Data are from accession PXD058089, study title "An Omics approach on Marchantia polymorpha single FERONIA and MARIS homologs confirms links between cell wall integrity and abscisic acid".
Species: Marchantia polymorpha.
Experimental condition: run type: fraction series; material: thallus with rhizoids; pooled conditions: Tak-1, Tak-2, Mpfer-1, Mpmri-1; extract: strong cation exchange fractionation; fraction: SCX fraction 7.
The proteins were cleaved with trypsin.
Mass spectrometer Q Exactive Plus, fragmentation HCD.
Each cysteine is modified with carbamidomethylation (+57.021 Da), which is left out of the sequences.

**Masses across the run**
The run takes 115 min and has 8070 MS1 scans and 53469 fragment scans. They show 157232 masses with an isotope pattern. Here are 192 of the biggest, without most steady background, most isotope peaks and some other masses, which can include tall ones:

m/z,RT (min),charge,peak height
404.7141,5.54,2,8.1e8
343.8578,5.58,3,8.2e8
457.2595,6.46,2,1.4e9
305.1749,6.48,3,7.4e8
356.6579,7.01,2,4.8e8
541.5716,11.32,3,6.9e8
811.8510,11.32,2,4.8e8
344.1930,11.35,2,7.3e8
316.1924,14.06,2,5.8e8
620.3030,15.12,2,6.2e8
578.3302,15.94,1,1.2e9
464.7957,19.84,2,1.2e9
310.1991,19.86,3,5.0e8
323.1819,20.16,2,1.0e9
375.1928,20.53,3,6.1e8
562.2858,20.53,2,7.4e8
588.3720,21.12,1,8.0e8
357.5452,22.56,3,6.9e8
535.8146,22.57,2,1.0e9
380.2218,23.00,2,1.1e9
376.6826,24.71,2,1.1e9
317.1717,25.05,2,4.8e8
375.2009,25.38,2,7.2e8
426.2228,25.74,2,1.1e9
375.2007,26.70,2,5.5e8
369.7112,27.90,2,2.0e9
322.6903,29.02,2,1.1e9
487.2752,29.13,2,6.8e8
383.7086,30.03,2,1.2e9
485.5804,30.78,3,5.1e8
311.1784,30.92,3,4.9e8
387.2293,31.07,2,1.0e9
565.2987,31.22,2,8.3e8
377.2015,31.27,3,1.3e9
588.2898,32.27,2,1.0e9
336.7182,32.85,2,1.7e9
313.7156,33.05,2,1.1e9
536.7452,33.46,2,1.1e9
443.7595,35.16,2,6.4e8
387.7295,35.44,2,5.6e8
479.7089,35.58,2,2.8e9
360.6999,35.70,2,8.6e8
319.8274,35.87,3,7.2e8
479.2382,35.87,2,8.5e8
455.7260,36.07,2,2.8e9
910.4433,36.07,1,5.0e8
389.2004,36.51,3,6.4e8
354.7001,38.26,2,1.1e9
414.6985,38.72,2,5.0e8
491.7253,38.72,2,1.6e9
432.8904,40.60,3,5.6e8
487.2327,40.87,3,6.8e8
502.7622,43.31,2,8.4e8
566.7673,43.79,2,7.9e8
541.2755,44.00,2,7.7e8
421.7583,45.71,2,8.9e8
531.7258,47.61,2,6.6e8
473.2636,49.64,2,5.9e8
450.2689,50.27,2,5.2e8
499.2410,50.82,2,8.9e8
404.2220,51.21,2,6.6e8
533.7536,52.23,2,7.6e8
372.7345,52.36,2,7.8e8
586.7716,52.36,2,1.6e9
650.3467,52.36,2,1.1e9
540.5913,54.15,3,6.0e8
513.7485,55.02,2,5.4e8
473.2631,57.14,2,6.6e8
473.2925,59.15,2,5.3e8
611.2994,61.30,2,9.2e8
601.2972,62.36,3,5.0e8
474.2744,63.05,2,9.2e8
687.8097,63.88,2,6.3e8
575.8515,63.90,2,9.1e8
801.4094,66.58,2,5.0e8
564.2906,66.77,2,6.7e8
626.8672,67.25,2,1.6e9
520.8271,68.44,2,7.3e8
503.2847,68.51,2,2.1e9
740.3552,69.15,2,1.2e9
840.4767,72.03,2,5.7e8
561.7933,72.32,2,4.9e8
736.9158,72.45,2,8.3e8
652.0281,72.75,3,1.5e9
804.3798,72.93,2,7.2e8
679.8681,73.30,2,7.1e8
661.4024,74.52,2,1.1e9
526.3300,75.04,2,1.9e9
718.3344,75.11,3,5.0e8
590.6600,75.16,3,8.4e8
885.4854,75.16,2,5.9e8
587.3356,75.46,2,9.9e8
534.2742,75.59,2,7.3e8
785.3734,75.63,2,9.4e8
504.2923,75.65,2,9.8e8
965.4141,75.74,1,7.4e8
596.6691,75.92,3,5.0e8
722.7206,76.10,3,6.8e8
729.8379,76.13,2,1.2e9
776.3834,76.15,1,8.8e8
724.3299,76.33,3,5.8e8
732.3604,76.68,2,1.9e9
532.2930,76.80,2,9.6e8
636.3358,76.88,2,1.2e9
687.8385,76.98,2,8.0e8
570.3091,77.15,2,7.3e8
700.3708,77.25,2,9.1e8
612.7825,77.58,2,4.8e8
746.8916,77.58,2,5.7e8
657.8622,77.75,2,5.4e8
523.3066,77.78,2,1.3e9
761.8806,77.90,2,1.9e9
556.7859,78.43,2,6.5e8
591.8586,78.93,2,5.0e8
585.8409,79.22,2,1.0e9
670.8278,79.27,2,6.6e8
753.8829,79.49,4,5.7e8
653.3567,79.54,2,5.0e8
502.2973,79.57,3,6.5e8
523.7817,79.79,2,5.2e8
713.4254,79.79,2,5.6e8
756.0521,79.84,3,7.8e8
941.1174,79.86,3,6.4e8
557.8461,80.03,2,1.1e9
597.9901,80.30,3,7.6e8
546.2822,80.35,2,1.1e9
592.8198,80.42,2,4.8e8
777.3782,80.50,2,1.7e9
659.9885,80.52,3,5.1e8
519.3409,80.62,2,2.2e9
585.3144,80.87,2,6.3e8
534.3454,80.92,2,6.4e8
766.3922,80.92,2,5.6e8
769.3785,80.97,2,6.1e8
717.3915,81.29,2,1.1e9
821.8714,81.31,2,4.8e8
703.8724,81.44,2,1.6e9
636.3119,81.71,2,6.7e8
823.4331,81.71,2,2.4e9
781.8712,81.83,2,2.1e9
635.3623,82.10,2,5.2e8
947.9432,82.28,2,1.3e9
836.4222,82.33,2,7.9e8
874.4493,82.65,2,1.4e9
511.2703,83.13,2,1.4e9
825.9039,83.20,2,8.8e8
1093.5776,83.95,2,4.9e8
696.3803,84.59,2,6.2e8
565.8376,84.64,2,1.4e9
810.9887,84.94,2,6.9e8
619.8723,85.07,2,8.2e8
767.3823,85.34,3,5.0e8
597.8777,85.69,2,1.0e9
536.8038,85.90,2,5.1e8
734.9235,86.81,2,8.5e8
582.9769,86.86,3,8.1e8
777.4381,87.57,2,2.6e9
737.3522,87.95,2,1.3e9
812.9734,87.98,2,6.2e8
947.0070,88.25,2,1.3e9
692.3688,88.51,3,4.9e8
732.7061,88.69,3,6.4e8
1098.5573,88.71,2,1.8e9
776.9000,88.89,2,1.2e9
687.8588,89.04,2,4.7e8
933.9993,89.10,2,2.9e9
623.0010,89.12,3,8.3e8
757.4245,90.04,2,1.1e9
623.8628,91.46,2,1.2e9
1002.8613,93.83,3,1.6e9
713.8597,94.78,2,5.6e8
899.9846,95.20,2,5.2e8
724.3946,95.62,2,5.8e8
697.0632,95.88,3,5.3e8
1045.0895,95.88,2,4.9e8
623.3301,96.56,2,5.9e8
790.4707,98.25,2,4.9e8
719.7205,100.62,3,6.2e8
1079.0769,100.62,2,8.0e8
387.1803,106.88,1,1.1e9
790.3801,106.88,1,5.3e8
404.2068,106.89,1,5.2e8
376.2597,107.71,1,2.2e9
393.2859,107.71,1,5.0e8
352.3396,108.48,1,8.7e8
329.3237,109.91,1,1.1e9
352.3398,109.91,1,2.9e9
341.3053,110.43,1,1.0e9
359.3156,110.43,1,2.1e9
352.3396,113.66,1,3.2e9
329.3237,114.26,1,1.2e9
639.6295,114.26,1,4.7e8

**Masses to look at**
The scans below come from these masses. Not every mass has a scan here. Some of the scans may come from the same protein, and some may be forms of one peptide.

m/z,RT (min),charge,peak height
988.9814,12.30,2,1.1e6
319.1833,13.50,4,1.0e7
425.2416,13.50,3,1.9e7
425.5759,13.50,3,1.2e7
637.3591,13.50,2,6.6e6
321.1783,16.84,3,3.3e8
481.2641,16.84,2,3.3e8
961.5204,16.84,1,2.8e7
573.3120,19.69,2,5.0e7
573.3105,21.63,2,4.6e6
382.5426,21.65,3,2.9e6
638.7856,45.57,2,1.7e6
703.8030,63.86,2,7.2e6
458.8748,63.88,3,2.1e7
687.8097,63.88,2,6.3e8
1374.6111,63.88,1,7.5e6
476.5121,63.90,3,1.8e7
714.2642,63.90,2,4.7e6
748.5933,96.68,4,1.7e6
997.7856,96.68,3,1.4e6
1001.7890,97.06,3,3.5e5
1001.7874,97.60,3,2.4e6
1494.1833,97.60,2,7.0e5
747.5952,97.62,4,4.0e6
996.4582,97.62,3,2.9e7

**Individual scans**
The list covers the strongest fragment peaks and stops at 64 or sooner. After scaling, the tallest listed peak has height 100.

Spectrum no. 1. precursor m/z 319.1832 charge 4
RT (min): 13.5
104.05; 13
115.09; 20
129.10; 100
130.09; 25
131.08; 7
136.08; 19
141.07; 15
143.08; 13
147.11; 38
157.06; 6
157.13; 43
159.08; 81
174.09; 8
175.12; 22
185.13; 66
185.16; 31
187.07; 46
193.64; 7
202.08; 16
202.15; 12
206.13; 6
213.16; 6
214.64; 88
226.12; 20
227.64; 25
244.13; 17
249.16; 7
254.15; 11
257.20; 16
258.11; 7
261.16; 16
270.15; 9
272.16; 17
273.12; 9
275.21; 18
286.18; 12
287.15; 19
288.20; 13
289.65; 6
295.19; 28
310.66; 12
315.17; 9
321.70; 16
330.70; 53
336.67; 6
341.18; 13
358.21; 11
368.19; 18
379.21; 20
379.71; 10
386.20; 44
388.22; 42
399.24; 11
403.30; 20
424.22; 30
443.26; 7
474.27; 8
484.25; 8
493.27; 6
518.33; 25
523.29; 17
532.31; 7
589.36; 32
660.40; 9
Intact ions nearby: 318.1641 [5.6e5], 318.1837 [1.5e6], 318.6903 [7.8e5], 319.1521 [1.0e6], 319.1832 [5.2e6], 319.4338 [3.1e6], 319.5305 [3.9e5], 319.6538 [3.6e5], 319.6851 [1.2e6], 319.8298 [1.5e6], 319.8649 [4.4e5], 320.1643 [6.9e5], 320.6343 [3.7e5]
Best hit: IASNLDAADKKK (99%)
Peak identities: int(AA-CO) 115.09, y1-H2O 129.10, y1-NH3 130.09, int(AS-CO) 131.08, int(AS-H2O) 141.07, int(AA) 143.08, y1 147.11, a2 157.13, int(AS) 159.08, int(SN-CO) 174.09, b2 185.13, int(DA) 187.07, y3-NH3(2+) 193.64, int(SN) 202.08, y3(2+) 202.15, int(DK) 244.13, b3-H2O 254.15, y2-H2O 257.20, int(DAA) 258.11, b3 272.16, int(ASN) 273.12, y2 275.21, y5-H2O(2+) 286.18, y5(2+) 295.19, int(SNL) 315.17, y6-H2O(2+) 321.70, y6(2+) 330.70, a4 358.21, b4-H2O 368.19, y7-H2O(2+) 379.21, y7-NH3(2+) 379.71, b4 386.20, y7(2+) 388.22, y3 403.30, int(ADKK) 443.26, y9-NH3(2+) 493.27, y4 518.33, y5 589.36, y6 660.40

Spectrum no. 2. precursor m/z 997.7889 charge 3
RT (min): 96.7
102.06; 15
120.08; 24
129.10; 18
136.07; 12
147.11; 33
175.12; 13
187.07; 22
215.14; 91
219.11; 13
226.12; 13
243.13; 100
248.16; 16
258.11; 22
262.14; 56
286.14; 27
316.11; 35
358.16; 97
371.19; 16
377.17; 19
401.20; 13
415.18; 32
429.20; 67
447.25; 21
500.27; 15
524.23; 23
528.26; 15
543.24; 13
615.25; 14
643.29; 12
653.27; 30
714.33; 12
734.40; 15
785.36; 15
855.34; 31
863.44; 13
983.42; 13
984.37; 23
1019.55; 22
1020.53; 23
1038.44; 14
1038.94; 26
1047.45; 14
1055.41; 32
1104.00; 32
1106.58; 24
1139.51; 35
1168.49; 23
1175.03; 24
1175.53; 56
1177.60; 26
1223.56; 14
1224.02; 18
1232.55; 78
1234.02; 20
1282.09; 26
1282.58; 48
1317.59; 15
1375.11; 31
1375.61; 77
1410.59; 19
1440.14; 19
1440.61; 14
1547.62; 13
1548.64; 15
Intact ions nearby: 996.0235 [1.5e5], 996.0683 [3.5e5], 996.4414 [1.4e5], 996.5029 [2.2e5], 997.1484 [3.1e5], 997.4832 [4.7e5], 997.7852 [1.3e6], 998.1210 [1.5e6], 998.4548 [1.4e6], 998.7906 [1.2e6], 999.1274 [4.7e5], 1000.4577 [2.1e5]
Best hit: IEDAVDAAIQW[+3.9949]LDHNQLAESDEFDDK (85%)
Peak identities: imm(E) 102.06, imm(F) 120.08, y1-H2O 129.10, y1 147.11, int(DA) 187.07, a2 215.14, b2 243.13, int(DAA) 258.11, y2 262.14, int(DAV) 286.14, int(EDA) 316.11, b3 358.16, int(DAAI) 371.19, y3 377.17, a4 401.20, int(EDAV) 415.18, b4 429.20, a5 500.27, y4 524.23, b5 528.26, b6 643.29, y5 653.27, b7 714.33, b8 785.36, y7 855.34, y16(2+) 983.42, y8 984.37, y17-H2O(2+) 1038.44, y17-NH3(2+) 1038.94, y17(2+) 1047.45, y9 1055.41, y18(2+) 1104.00, y19(2+) 1139.51, y10 1168.49, y20(2+) 1175.03, y20(2+) 13C 1175.53, y21-NH3(2+) 1224.02, y21(2+) 1232.55, y23(2+) 1317.59, y24(2+) 1375.11, y24(2+) 13C 1375.61, y12 1410.59

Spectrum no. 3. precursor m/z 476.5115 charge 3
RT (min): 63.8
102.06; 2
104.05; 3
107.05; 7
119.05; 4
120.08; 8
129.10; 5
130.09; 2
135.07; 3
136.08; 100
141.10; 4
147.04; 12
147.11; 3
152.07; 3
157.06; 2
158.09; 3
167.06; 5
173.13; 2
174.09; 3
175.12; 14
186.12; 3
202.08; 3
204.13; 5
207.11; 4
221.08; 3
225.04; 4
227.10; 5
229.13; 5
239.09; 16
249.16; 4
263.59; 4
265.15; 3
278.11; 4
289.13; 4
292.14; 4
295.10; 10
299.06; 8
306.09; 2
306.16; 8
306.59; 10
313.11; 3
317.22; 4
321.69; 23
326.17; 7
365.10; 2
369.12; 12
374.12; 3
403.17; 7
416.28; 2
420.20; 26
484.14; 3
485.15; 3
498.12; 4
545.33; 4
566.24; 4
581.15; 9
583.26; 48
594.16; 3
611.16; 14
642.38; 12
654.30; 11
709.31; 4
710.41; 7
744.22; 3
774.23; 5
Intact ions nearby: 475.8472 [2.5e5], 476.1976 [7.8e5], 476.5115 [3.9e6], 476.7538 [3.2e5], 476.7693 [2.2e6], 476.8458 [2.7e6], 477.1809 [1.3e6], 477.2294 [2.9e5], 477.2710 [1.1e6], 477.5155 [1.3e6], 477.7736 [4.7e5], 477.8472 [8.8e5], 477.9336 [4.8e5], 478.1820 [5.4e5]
Best hit: NSLENYAYNMR and an iron(III) ion in place of three protons (+52.911 Da), position not fixed by the fragments (90%)
Peak identities: imm(M) 104.05, imm(Y) 136.08, y1-NH3 158.09, a2 174.09, y1 175.12, b2 202.08, int(NY) 278.11, y2-NH3 289.13, y4(2+) 292.14, y2 306.16, y3-NH3 403.17, y3 420.20, y4-NH3 566.24, y4 583.26, b5 611.16, y5 654.30, b6 774.23

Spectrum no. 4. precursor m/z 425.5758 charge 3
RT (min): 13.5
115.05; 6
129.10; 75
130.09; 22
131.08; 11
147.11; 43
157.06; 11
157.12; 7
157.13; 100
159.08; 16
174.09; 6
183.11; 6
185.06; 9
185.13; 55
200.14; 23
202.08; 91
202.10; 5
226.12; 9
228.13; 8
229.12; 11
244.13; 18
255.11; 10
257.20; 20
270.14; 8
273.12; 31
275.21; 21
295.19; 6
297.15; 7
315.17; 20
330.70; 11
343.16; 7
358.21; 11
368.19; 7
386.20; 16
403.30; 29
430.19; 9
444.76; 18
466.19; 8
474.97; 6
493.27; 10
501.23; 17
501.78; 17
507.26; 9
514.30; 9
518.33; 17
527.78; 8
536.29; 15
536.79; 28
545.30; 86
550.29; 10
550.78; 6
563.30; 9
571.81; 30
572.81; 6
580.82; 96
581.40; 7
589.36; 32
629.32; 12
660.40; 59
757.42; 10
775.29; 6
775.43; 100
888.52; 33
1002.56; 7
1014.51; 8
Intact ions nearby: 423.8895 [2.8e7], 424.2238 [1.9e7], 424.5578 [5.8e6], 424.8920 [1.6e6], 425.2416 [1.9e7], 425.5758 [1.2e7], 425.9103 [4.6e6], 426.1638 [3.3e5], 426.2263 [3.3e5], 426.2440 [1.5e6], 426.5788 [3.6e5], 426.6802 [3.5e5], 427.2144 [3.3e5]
Best hit: IASNLDAADKKK at M+1 (99%)
Peak identities: y1-H2O 129.10, y1-NH3 130.09, int(AS-CO) 131.08, y1 147.11, a2 157.13, int(AS) 159.08, int(SN-CO) 174.09, b2 185.13, int(NL-CO) 200.14, int(SN) 202.08, int(NL) 228.13, int(LD) 229.12, int(DK) 244.13, int(ASN-H2O) 255.11, y2-H2O 257.20, int(ASN) 273.12, y2 275.21, y5(2+) 295.19, int(SNL-H2O) 297.15, int(SNL) 315.17, y6(2+) 330.70, int(NLD) 343.16, a4 358.21, b4-H2O 368.19, b4 386.20, y3 403.30, int(SNLD) 430.19, y8(2+) 444.76, y9-NH3(2+) 493.27, y9(2+) 501.78, y4 518.33, y10-H2O(2+) 536.29, y10-NH3(2+) 536.79, y10(2+) 545.30, y11-H2O(2+) 571.81, y11(2+) 580.82, y5 589.36, y6 660.40, y7-H2O 757.42, y7 775.43, y8 888.52, y9 1002.56

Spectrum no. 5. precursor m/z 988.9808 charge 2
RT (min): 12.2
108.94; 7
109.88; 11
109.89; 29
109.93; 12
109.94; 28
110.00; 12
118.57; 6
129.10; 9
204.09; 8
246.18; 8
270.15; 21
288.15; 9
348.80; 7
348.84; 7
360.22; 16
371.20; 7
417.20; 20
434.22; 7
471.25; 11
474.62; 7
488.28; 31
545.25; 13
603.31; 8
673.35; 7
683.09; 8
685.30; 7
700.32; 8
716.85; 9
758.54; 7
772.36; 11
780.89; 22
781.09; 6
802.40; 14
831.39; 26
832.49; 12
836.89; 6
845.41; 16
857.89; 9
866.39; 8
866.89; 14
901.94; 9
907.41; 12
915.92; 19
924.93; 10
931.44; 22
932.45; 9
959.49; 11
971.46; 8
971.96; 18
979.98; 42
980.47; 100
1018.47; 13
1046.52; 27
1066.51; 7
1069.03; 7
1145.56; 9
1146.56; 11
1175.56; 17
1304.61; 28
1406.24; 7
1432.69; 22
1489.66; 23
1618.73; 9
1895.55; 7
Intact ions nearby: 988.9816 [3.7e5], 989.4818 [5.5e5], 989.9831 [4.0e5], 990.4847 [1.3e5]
Best hit: not identified

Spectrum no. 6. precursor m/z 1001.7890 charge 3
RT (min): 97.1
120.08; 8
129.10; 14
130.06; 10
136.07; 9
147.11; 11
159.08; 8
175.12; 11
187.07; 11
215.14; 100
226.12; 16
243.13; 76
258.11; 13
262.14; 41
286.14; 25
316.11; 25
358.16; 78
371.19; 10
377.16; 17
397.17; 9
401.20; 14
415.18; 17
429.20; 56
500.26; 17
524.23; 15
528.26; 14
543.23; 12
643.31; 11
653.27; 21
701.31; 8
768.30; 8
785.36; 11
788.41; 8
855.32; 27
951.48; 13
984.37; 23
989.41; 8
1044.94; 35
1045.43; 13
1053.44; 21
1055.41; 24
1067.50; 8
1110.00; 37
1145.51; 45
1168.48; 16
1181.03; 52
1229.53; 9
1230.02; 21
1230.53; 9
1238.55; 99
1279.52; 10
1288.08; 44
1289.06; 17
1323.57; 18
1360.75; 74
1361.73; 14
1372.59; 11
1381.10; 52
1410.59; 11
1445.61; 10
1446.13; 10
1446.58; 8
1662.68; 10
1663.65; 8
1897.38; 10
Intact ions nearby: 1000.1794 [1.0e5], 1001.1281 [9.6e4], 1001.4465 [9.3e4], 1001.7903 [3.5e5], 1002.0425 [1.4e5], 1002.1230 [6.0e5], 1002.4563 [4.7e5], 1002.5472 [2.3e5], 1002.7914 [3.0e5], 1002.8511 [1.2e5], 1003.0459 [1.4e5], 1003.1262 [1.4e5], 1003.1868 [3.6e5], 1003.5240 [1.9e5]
Relative to scan 2, the neutral mass is about 12.00 Da heavier. Shared peaks include scan 2's y3, y4, y5, y7, y8, y9, y10 and y12. Moved by the same mass, divided by the ion's charge: scan 2's y16(2+) to 989.41, y17(2+) to 1053.44, y18(2+) to 1110.00, y19(2+) to 1145.51, y20(2+) to 1181.03.
Best hit: IEDAVDAAIQW[+15.9949]LDHNQLAESDEFDDK (70%)
Peak identities: imm(F) 120.08, y1-H2O 129.10, y1 147.11, int(DA-CO) 159.08, int(DA) 187.07, a2 215.14, b2 243.13, int(DAA) 258.11, y2 262.14, int(DAV) 286.14, int(EDA) 316.11, b3 358.16, int(DAAI) 371.19, y3 377.16, a4 401.20, int(EDAV) 415.18, b4 429.20, a5 500.26, y4 524.23, b5 528.26, y5 653.27, y6 768.30, b8 785.36, y7 855.32, y8 984.37, y16(2+) 989.41, y17-NH3(2+) 1044.94, y17(2+) 1053.44, y9 1055.41, y18(2+) 1110.00, y19(2+) 1145.51, y10 1168.48, y20(2+) 1181.03, y21-H2O(2+) 1229.53, y21-NH3(2+) 1230.02, y21(2+) 1238.55, y11-NH3 1279.52, y22(2+) 1288.08, y24-NH3(2+) 1372.59, y24(2+) 1381.10, y12 1410.59, y25(2+) 1445.61, y14 1662.68

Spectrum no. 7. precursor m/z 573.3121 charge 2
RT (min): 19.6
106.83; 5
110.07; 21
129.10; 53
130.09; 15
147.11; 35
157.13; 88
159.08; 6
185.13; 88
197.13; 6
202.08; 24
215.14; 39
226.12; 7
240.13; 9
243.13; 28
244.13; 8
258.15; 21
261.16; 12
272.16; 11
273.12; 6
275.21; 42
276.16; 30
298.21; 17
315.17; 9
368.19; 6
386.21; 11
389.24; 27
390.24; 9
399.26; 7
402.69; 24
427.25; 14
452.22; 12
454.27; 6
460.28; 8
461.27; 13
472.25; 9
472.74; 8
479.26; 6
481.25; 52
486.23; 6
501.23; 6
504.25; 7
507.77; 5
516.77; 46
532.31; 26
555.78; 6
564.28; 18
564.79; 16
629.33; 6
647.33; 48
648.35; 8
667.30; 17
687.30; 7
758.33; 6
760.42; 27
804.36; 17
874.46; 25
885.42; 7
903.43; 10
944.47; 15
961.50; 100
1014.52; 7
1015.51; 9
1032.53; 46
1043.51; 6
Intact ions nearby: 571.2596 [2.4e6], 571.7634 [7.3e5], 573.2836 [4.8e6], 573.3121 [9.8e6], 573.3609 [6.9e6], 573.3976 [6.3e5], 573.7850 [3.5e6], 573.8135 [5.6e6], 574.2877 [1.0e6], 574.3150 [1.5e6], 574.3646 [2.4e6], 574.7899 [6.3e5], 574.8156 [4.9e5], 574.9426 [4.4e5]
Against scan 1, the neutral mass is about 128.09 Da lighter. The peaks in common include scan 1's b2, b3, b4, y1 and y2. Shifted by that mass: scan 1's y4 to 390.24 (y3 here), y5 to 461.27 (y4 here), y6 to 532.31 (y5 here).
Best hit: IASNLDAADKK (99%)
Peak identities: y1-H2O 129.10, y1-NH3 130.09, y1 147.11, a2 157.13, int(AS) 159.08, b2 185.13, int(SN) 202.08, int(DK) 244.13, y5-NH3(2+) 258.15, b3 272.16, int(ASN) 273.12, y2 275.21, y6-H2O(2+) 315.17, b4-H2O 368.19, b4 386.21, y3 390.24, y4 461.27, y9-H2O(2+) 472.25, y9-NH3(2+) 472.74, y9(2+) 481.25, y10-H2O(2+) 507.77, y10(2+) 516.77, y5 532.31, y6 647.33, y7 760.42, y8 874.46, y9-NH3 944.47, y9 961.50, y10-H2O 1014.52, y10-NH3 1015.51, y10 1032.53

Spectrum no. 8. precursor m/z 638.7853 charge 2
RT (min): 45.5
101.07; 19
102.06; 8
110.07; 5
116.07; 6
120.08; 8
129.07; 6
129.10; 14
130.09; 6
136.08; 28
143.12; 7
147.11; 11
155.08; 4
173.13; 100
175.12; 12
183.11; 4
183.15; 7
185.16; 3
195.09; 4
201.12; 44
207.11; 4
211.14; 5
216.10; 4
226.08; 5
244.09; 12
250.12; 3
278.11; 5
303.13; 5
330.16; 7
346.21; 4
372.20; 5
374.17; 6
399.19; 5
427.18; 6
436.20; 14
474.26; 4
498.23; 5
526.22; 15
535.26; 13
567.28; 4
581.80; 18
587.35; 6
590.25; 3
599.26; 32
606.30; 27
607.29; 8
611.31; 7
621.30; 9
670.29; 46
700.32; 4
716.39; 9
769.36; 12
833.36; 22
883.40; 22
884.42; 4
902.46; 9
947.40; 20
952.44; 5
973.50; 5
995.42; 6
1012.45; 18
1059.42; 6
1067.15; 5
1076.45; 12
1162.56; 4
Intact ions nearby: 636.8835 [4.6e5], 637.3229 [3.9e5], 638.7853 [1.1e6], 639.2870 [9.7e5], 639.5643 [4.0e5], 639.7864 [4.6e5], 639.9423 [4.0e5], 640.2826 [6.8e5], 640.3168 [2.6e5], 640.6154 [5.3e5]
Best hit: SLENYAYNM[+15.9949]R (99%)
Peak identities: imm(E) 102.06, imm(Y) 136.08, a2 173.13, y1 175.12, b2-H2O 183.11, b2 201.12, int(EN-CO) 216.10, int(EN-H2O) 226.08, int(EN) 244.09, int(NY-CO) 250.12, int(NY) 278.11, b3 330.16, y3-CH4SO 372.20, b4-NH3 427.18, y3 436.20, y4-CH4SO 535.26, b5-NH3 590.25, y4 599.26, y5-CH4SO 606.30, y5 670.29, y6-CH4SO 769.36, y6 833.36, y7-CH4SO 883.40, y7 947.40, y8-CH4SO 1012.45, y8-NH3 1059.42, y8 1076.45

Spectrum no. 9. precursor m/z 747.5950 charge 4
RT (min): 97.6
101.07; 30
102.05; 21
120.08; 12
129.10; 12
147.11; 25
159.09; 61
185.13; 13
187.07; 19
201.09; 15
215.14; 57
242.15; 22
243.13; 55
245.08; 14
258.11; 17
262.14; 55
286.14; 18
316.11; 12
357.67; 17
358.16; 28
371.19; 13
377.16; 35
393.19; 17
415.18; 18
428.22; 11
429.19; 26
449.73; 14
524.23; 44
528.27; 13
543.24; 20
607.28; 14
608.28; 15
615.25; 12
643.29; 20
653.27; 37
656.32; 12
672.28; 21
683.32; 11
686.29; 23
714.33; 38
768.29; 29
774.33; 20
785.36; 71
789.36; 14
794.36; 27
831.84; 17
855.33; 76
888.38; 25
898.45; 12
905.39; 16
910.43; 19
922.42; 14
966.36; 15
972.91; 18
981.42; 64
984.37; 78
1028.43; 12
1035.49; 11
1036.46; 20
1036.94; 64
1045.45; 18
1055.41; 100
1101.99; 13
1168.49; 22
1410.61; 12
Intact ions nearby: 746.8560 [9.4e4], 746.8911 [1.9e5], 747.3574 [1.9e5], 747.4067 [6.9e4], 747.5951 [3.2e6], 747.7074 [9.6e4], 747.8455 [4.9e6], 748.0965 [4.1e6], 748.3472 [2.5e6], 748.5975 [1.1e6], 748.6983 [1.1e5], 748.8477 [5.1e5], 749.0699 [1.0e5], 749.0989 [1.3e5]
Compared with scan 2, this peptide measures about 3.99 Da lighter. Shared peaks include scan 2's y2, y3, y4, y5, y7, y8, y9 and y10. Moved by the same mass, divided by the ion's charge: scan 2's y16(2+) to 981.42, y17(2+) to 1045.45, y18(2+) to 1101.99.
Best hit: IEDAVDAAIQWLDHNQLAESDEFDDK (99%)
Peak identities: imm(Q) 101.07, imm(E) 102.05, imm(F) 120.08, y1-H2O 129.10, y1 147.11, imm(W) 159.09, int(AI) 185.13, int(DA) 187.07, int(AE) 201.09, a2 215.14, int(IQ) 242.15, b2 243.13, int(ED) 245.08, int(DAA) 258.11, y2 262.14, int(DAV) 286.14, int(EDA) 316.11, b3 358.16, int(DAAI) 371.19, y3 377.16, int(EDAV) 415.18, b4 429.19, y4 524.23, b5 528.27, b6 643.29, y5 653.27, b7 714.33, y6 768.29, y13(2+) 774.33, b8 785.36, y14(2+) 831.84, y7 855.33, y15(2+) 888.38, b9 898.45, b16(2+) 910.43, y8-H2O 966.36, y16-NH3(2+) 972.91, y16(2+) 981.42, y8 984.37, y17-NH3(2+) 1036.94, y17(2+) 1045.45, y9 1055.41, y18(2+) 1101.99, y10 1168.49

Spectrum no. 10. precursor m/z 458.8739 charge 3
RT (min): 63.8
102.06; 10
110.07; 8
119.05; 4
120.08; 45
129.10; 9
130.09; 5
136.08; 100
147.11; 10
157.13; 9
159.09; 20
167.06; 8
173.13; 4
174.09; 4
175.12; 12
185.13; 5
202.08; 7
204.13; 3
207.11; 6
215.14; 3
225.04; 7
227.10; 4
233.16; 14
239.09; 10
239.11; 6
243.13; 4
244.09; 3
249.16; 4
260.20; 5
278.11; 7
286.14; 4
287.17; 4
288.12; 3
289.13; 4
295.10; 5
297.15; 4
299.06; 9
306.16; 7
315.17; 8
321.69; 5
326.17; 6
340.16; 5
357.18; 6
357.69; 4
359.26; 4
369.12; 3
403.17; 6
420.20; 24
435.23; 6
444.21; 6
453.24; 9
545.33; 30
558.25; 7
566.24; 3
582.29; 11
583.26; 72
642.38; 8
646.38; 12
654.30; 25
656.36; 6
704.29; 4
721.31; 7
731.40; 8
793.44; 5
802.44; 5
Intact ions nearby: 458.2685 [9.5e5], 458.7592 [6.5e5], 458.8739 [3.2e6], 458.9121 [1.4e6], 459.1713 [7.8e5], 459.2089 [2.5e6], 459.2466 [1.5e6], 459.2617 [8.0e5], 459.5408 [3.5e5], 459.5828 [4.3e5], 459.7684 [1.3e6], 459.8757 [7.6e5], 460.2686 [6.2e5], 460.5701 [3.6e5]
Relative to scan 3, the neutral mass is about 52.91 Da lighter. Recurring here: that scan's b2, y1, y2, y3, y4 and y5. Shifted by that mass: that scan's b5 to 558.25, b6 to 721.31.
Best hit: NSLENYAYNMR (99%)
Peak identities: imm(E) 102.06, imm(Y) 136.08, a2 174.09, y1 175.12, b2 202.08, int(LE-CO) 215.14, int(LE) 243.13, int(EN) 244.09, int(NY) 278.11, a3 287.17, y2-NH3 289.13, b3-H2O 297.15, y2 306.16, b3 315.17, int(LEN) 357.18, y3-NH3 403.17, y3 420.20, b4 444.21, b5 558.25, y4-NH3 566.24, y4 583.26, y5 654.30, b6-NH3 704.29, b6 721.31

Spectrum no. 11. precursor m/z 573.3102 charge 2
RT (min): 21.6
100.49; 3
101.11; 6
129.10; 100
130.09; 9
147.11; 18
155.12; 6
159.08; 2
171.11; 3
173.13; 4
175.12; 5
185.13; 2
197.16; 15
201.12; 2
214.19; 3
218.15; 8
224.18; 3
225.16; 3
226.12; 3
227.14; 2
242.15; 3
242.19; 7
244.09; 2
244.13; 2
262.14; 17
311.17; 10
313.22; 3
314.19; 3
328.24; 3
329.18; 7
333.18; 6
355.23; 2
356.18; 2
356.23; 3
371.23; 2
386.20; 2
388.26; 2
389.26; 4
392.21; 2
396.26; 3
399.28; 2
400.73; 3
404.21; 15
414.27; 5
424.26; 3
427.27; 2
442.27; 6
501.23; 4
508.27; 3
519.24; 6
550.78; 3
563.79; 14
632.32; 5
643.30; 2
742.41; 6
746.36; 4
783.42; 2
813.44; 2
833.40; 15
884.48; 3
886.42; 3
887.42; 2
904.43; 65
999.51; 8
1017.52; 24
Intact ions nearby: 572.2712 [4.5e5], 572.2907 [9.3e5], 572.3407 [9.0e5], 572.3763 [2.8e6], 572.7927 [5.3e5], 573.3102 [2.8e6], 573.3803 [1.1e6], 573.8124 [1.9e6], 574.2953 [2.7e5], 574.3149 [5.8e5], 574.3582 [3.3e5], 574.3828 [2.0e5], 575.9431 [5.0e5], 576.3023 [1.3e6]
Best hit: KIASNLDAADK (99%)
Peak identities: a1 101.11, y1-H2O 129.10, y1-NH3 130.09, y1 147.11, int(AS) 159.08, int(IA) 185.13, a2 214.19, b2-H2O 224.18, b2-NH3 225.16, b2 242.19, y2-H2O 244.13, y2 262.14, b3 313.22, b6(2+) 314.19, y3 333.18, y4-H2O 386.20, y4 404.21, y5-H2O 501.23, y5 519.24, y6 632.32, b7 742.41, y7 746.36, b8 813.44, y8 833.40, b9 884.48, y9-H2O 886.42, y9-NH3 887.42, y9 904.43, b10 999.51, y10 1017.52

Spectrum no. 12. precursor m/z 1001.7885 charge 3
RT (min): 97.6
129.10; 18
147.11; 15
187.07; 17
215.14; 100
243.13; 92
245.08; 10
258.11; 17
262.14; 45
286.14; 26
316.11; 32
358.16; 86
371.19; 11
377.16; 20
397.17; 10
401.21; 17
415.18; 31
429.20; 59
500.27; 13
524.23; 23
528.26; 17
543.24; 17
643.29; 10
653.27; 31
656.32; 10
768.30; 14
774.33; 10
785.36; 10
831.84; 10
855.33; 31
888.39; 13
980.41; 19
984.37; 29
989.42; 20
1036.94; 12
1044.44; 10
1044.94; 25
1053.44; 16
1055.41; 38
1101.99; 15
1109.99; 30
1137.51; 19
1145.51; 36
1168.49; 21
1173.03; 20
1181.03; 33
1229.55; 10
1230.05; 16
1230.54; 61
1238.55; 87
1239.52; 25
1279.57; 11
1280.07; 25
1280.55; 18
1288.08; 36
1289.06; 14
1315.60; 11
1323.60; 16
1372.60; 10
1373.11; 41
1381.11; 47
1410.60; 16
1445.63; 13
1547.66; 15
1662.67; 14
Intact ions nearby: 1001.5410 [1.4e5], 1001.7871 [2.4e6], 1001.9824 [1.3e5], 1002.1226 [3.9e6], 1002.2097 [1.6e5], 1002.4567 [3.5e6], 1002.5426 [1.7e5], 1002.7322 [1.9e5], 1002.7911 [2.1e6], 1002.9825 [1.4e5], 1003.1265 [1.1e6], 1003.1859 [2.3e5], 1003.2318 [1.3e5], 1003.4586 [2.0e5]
Against scan 9, this peptide measures about 15.99 Da heavier. Recurring here: that scan's y6, y7, y8, y9, y10, y13(2+), y14(2+) and y15(2+). Shifted by that mass, divided by the ion's charge: that scan's y16(2+) to 989.42, y17(2+) to 1053.44, y18(2+) to 1109.99.
Best hit: IEDAVDAAIQW[+15.9949]LDHNQLAESDEFDDK (90%)
Peak identities: y1-H2O 129.10, y1 147.11, int(DA) 187.07, a2 215.14, b2 243.13, int(ED) 245.08, int(DAA) 258.11, y2 262.14, int(DAV) 286.14, int(EDA) 316.11, b3 358.16, int(DAAI) 371.19, y3 377.16, int(EDAV) 415.18, b4 429.20, y4 524.23, b5 528.26, b6 643.29, y5 653.27, y6 768.30, y13(2+) 774.33, b8 785.36, y14(2+) 831.84, y7 855.33, y15(2+) 888.39, y16-H2O(2+) 980.41, y8 984.37, y16(2+) 989.42, y17-H2O(2+) 1044.44, y17-NH3(2+) 1044.94, y17(2+) 1053.44, y9 1055.41, y18(2+) 1109.99, y19(2+) 1145.51, y10 1168.49, y20(2+) 1181.03, y21-H2O(2+) 1229.55, y21-H2O(2+) 13C 1230.05, y21(2+) 1238.55, y22-NH3(2+) 1279.57, y22-NH3(2+) 13C 1280.07, y22(2+) 1288.08, y23(2+) 1323.60, y24-NH3(2+) 1372.60, y24(2+) 1381.11, y12 1410.60, y25(2+) 1445.63, y13 1547.66, y14 1662.67

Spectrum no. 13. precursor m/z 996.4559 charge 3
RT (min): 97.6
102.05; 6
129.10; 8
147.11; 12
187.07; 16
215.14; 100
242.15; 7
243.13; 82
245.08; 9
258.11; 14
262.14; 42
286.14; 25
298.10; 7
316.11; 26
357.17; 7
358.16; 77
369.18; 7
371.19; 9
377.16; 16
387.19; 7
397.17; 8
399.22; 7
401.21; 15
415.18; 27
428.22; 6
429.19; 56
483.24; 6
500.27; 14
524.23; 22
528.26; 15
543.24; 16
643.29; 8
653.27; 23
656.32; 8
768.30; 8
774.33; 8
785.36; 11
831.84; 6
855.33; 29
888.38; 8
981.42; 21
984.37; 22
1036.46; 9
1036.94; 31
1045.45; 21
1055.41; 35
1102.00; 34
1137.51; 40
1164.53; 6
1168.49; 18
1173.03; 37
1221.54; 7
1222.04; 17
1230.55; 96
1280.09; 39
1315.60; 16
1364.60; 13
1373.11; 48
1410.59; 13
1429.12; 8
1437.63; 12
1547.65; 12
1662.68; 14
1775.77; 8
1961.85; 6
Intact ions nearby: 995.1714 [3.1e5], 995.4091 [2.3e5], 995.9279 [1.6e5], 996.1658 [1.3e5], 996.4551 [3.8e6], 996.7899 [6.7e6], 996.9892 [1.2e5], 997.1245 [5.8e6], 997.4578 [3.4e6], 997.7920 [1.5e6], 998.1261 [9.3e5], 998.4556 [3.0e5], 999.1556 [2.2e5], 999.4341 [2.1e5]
Same neutral mass as scan 9, at another charge and at about the same time. Recurring here: scan 9's y9, y10, y13(2+), y14(2+), y15(2+), y16(2+), y17(2+) and y18(2+).
Best hit: IEDAVDAAIQWLDHNQLAESDEFDDK (99%)
Peak identities: imm(E) 102.05, y1-H2O 129.10, y1 147.11, int(DA) 187.07, a2 215.14, int(IQ) 242.15, b2 243.13, int(ED) 245.08, int(DAA) 258.11, y2 262.14, int(DAV) 286.14, int(EDA-H2O) 298.10, int(EDA) 316.11, int(AVDA) 357.17, b3 358.16, int(DAAI) 371.19, y3 377.16, int(EDAV) 415.18, b4 429.19, a5 500.27, y4 524.23, b5 528.26, b6 643.29, y5 653.27, y6 768.30, y13(2+) 774.33, b8 785.36, y14(2+) 831.84, y7 855.33, y15(2+) 888.38, y16(2+) 981.42, y8 984.37, y17-H2O(2+) 1036.46, y17-NH3(2+) 1036.94, y17(2+) 1045.45, y9 1055.41, y18(2+) 1102.00, y19(2+) 1137.51, y20-NH3(2+) 1164.53, y10 1168.49, y20(2+) 1173.03, y21-H2O(2+) 1221.54, y21-NH3(2+) 1222.04, y21(2+) 1230.55, y22(2+) 1280.09, y23(2+) 1315.60, y24-NH3(2+) 1364.60, y24(2+) 1373.11, y12 1410.59, y25-NH3(2+) 1429.12, y25(2+) 1437.63, y13 1547.65, y14 1662.68, y15 1775.77, y16 1961.85

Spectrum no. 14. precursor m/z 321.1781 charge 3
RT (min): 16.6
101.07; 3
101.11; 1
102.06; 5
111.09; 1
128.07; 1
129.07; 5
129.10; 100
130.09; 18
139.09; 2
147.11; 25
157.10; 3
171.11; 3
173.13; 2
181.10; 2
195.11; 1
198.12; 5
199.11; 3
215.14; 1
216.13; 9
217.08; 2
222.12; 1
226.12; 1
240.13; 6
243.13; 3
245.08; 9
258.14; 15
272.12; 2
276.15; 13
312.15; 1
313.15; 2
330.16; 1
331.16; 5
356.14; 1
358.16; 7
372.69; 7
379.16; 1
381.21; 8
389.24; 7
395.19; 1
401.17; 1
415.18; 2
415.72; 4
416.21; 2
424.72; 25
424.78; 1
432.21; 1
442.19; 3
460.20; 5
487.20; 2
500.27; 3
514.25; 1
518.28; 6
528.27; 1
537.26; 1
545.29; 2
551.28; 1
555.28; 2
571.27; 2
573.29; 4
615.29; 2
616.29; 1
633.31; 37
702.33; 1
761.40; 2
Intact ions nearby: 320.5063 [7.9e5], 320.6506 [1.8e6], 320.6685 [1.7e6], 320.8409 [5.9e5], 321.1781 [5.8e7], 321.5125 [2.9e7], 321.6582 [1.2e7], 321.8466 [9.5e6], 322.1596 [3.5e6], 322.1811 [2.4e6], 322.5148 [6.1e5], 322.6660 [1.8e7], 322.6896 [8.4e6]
Best hit: LSKDEIEK (99%)
Peak identities: imm(K) 101.11, imm(E) 102.06, y1-H2O 129.10, y1-NH3 130.09, y1 147.11, a2 173.13, int(SK-H2O) 198.12, int(EI-CO) 215.14, int(SK) 216.13, int(DE-CO) 217.08, int(EI) 243.13, int(DE) 245.08, y2-H2O 258.14, y2 276.15, int(SKD-H2O) 313.15, int(SKD) 331.16, int(DEI) 358.16, y6-NH3(2+) 372.69, y6(2+) 381.21, y3 389.24, y7-H2O(2+) 415.72, y7-NH3(2+) 416.21, y7(2+) 424.72, int(SKDE) 460.20, int(DEIE) 487.20, y4-H2O 500.27, y4 518.28, a5 545.29, b5-H2O 555.28, b5 573.29, y5-H2O 615.29, y5-NH3 616.29, y5 633.31, y6 761.40

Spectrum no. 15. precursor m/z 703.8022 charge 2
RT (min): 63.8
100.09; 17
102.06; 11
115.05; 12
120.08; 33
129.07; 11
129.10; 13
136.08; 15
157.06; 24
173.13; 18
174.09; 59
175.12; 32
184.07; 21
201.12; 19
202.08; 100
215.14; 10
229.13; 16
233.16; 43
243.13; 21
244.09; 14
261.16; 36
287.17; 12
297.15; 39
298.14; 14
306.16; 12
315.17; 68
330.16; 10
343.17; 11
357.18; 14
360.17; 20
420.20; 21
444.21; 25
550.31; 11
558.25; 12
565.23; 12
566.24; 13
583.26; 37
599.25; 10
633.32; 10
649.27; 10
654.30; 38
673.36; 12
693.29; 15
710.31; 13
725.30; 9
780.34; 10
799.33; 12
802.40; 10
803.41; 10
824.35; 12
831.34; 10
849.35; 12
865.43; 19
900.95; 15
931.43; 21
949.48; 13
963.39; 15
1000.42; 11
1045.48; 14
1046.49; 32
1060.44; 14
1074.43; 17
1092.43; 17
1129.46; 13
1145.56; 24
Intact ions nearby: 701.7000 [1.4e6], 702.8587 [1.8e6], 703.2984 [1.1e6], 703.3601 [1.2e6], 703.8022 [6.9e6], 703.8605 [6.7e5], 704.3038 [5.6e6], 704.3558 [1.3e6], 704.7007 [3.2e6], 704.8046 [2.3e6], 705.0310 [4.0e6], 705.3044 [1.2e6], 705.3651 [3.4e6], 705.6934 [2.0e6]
Best hit: no peptide assigned

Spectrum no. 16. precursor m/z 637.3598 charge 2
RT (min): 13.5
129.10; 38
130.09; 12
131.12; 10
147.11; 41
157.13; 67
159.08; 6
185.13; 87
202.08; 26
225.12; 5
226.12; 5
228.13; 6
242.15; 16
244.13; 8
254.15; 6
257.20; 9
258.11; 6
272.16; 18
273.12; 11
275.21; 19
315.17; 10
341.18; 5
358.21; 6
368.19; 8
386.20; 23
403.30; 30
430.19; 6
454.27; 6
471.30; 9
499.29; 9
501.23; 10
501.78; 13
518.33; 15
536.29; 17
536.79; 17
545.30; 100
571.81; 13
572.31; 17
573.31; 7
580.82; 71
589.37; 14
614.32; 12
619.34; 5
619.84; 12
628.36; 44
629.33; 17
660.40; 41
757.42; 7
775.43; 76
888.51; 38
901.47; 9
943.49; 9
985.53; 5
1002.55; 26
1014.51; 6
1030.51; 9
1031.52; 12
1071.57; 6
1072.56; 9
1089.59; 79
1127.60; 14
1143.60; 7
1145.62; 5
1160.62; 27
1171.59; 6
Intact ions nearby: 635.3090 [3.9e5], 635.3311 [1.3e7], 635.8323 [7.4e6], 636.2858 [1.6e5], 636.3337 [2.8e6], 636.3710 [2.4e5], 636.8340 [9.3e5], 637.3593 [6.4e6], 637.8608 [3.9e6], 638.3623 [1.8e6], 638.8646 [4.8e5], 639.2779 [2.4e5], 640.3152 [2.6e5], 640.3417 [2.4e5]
Same neutral mass as scan 1, in a different charge state and at about the same time. Recurring here: that scan's b3, b4, y1, y2, y3, y4, y5 and y6.
Best hit: IASNLDAADKKK (99%)
Peak identities: y1-H2O 129.10, y1-NH3 130.09, y1 147.11, a2 157.13, int(AS) 159.08, b2 185.13, int(SN) 202.08, int(NL) 228.13, int(DK) 244.13, b3-H2O 254.15, y2-H2O 257.20, int(DAA) 258.11, b3 272.16, int(ASN) 273.12, y2 275.21, int(SNL) 315.17, a4 358.21, b4-H2O 368.19, b4 386.20, y3 403.30, int(SNLD) 430.19, a5 471.30, b5 499.29, y9(2+) 501.78, y4 518.33, y10-H2O(2+) 536.29, y10-NH3(2+) 536.79, y10(2+) 545.30, y11-H2O(2+) 571.81, y11-H2O(2+) 13C 572.31, y11(2+) 580.82, y5 589.37, b6 614.32, p-H2O(2+) 628.36, y6 660.40, y7-H2O 757.42, y7 775.43, y8 888.51, y9-NH3 985.53, y9 1002.55, y10-H2O 1071.57, y10-NH3 1072.56, y10 1089.59, b11 1127.60, y11-NH3 1143.60, y11 1160.62

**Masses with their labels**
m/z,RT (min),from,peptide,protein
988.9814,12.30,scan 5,unknown,-
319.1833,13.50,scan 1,IASNLDAADKKK,Uncharacterized protein (A0A176VKF2)
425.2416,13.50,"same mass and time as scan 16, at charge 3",IASNLDAADKKK,Uncharacterized protein (A0A176VKF2)
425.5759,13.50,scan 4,IASNLDAADKKK at M+1,Uncharacterized protein (A0A176VKF2)
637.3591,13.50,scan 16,IASNLDAADKKK,Uncharacterized protein (A0A176VKF2)
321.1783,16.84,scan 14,LSKDEIEK,Uncharacterized protein (A0A176VKF2)
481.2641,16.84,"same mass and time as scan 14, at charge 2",LSKDEIEK,Uncharacterized protein (A0A176VKF2)
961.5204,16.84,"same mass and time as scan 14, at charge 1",LSKDEIEK,Uncharacterized protein (A0A176VKF2)
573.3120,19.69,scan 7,IASNLDAADKK,Uncharacterized protein (A0A176VKF2)
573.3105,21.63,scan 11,KIASNLDAADK,Uncharacterized protein (A0A176VKF2)
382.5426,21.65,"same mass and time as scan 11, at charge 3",KIASNLDAADK,Uncharacterized protein (A0A176VKF2)
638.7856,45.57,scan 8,SLENYAYNM[+15.9949]R,Uncharacterized protein (A0A176VKF2)
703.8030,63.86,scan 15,unknown,-
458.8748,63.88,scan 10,NSLENYAYNMR,Uncharacterized protein (A0A176VKF2)
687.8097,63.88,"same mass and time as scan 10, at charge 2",NSLENYAYNMR,Uncharacterized protein (A0A176VKF2)
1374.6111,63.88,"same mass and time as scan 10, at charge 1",NSLENYAYNMR,Uncharacterized protein (A0A176VKF2)
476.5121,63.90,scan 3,"NSLENYAYNMR and an iron(III) ion in place of three protons (+52.911 Da), position not fixed by the fragments",Uncharacterized protein (A0A176VKF2)
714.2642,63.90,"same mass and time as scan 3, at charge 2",NSLENYAYNMR with an iron(III) ion in place of three protons (+52.911 Da); the site is not settled,Uncharacterized protein (A0A176VKF2)
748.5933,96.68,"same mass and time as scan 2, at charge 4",IEDAVDAAIQW[+3.9949]LDHNQLAESDEFDDK,Uncharacterized protein (A0A176VKF2)
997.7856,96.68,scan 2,IEDAVDAAIQW[+3.9949]LDHNQLAESDEFDDK,Uncharacterized protein (A0A176VKF2)
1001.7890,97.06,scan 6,IEDAVDAAIQW[+15.9949]LDHNQLAESDEFDDK (uncertain),"Uncharacterized protein (A0A176VKF2), if the peptide is right"
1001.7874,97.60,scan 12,IEDAVDAAIQW[+15.9949]LDHNQLAESDEFDDK,Uncharacterized protein (A0A176VKF2)
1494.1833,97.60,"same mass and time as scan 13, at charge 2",IEDAVDAAIQWLDHNQLAESDEFDDK,Uncharacterized protein (A0A176VKF2)
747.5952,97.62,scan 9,IEDAVDAAIQWLDHNQLAESDEFDDK,Uncharacterized protein (A0A176VKF2)
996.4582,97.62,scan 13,IEDAVDAAIQWLDHNQLAESDEFDDK,Uncharacterized protein (A0A176VKF2)

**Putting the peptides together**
- Scans 1, 2, 3, 4, 7, 8, 9, 10, 11, 12, 13, 14 and 16: 7 peptides of Uncharacterized protein (AXG93_3506s1130, A0A176VKF2). These scans cover residues 516-523, 546-556 and 563-601 of its 650 residues. Scan 6 may belong here too.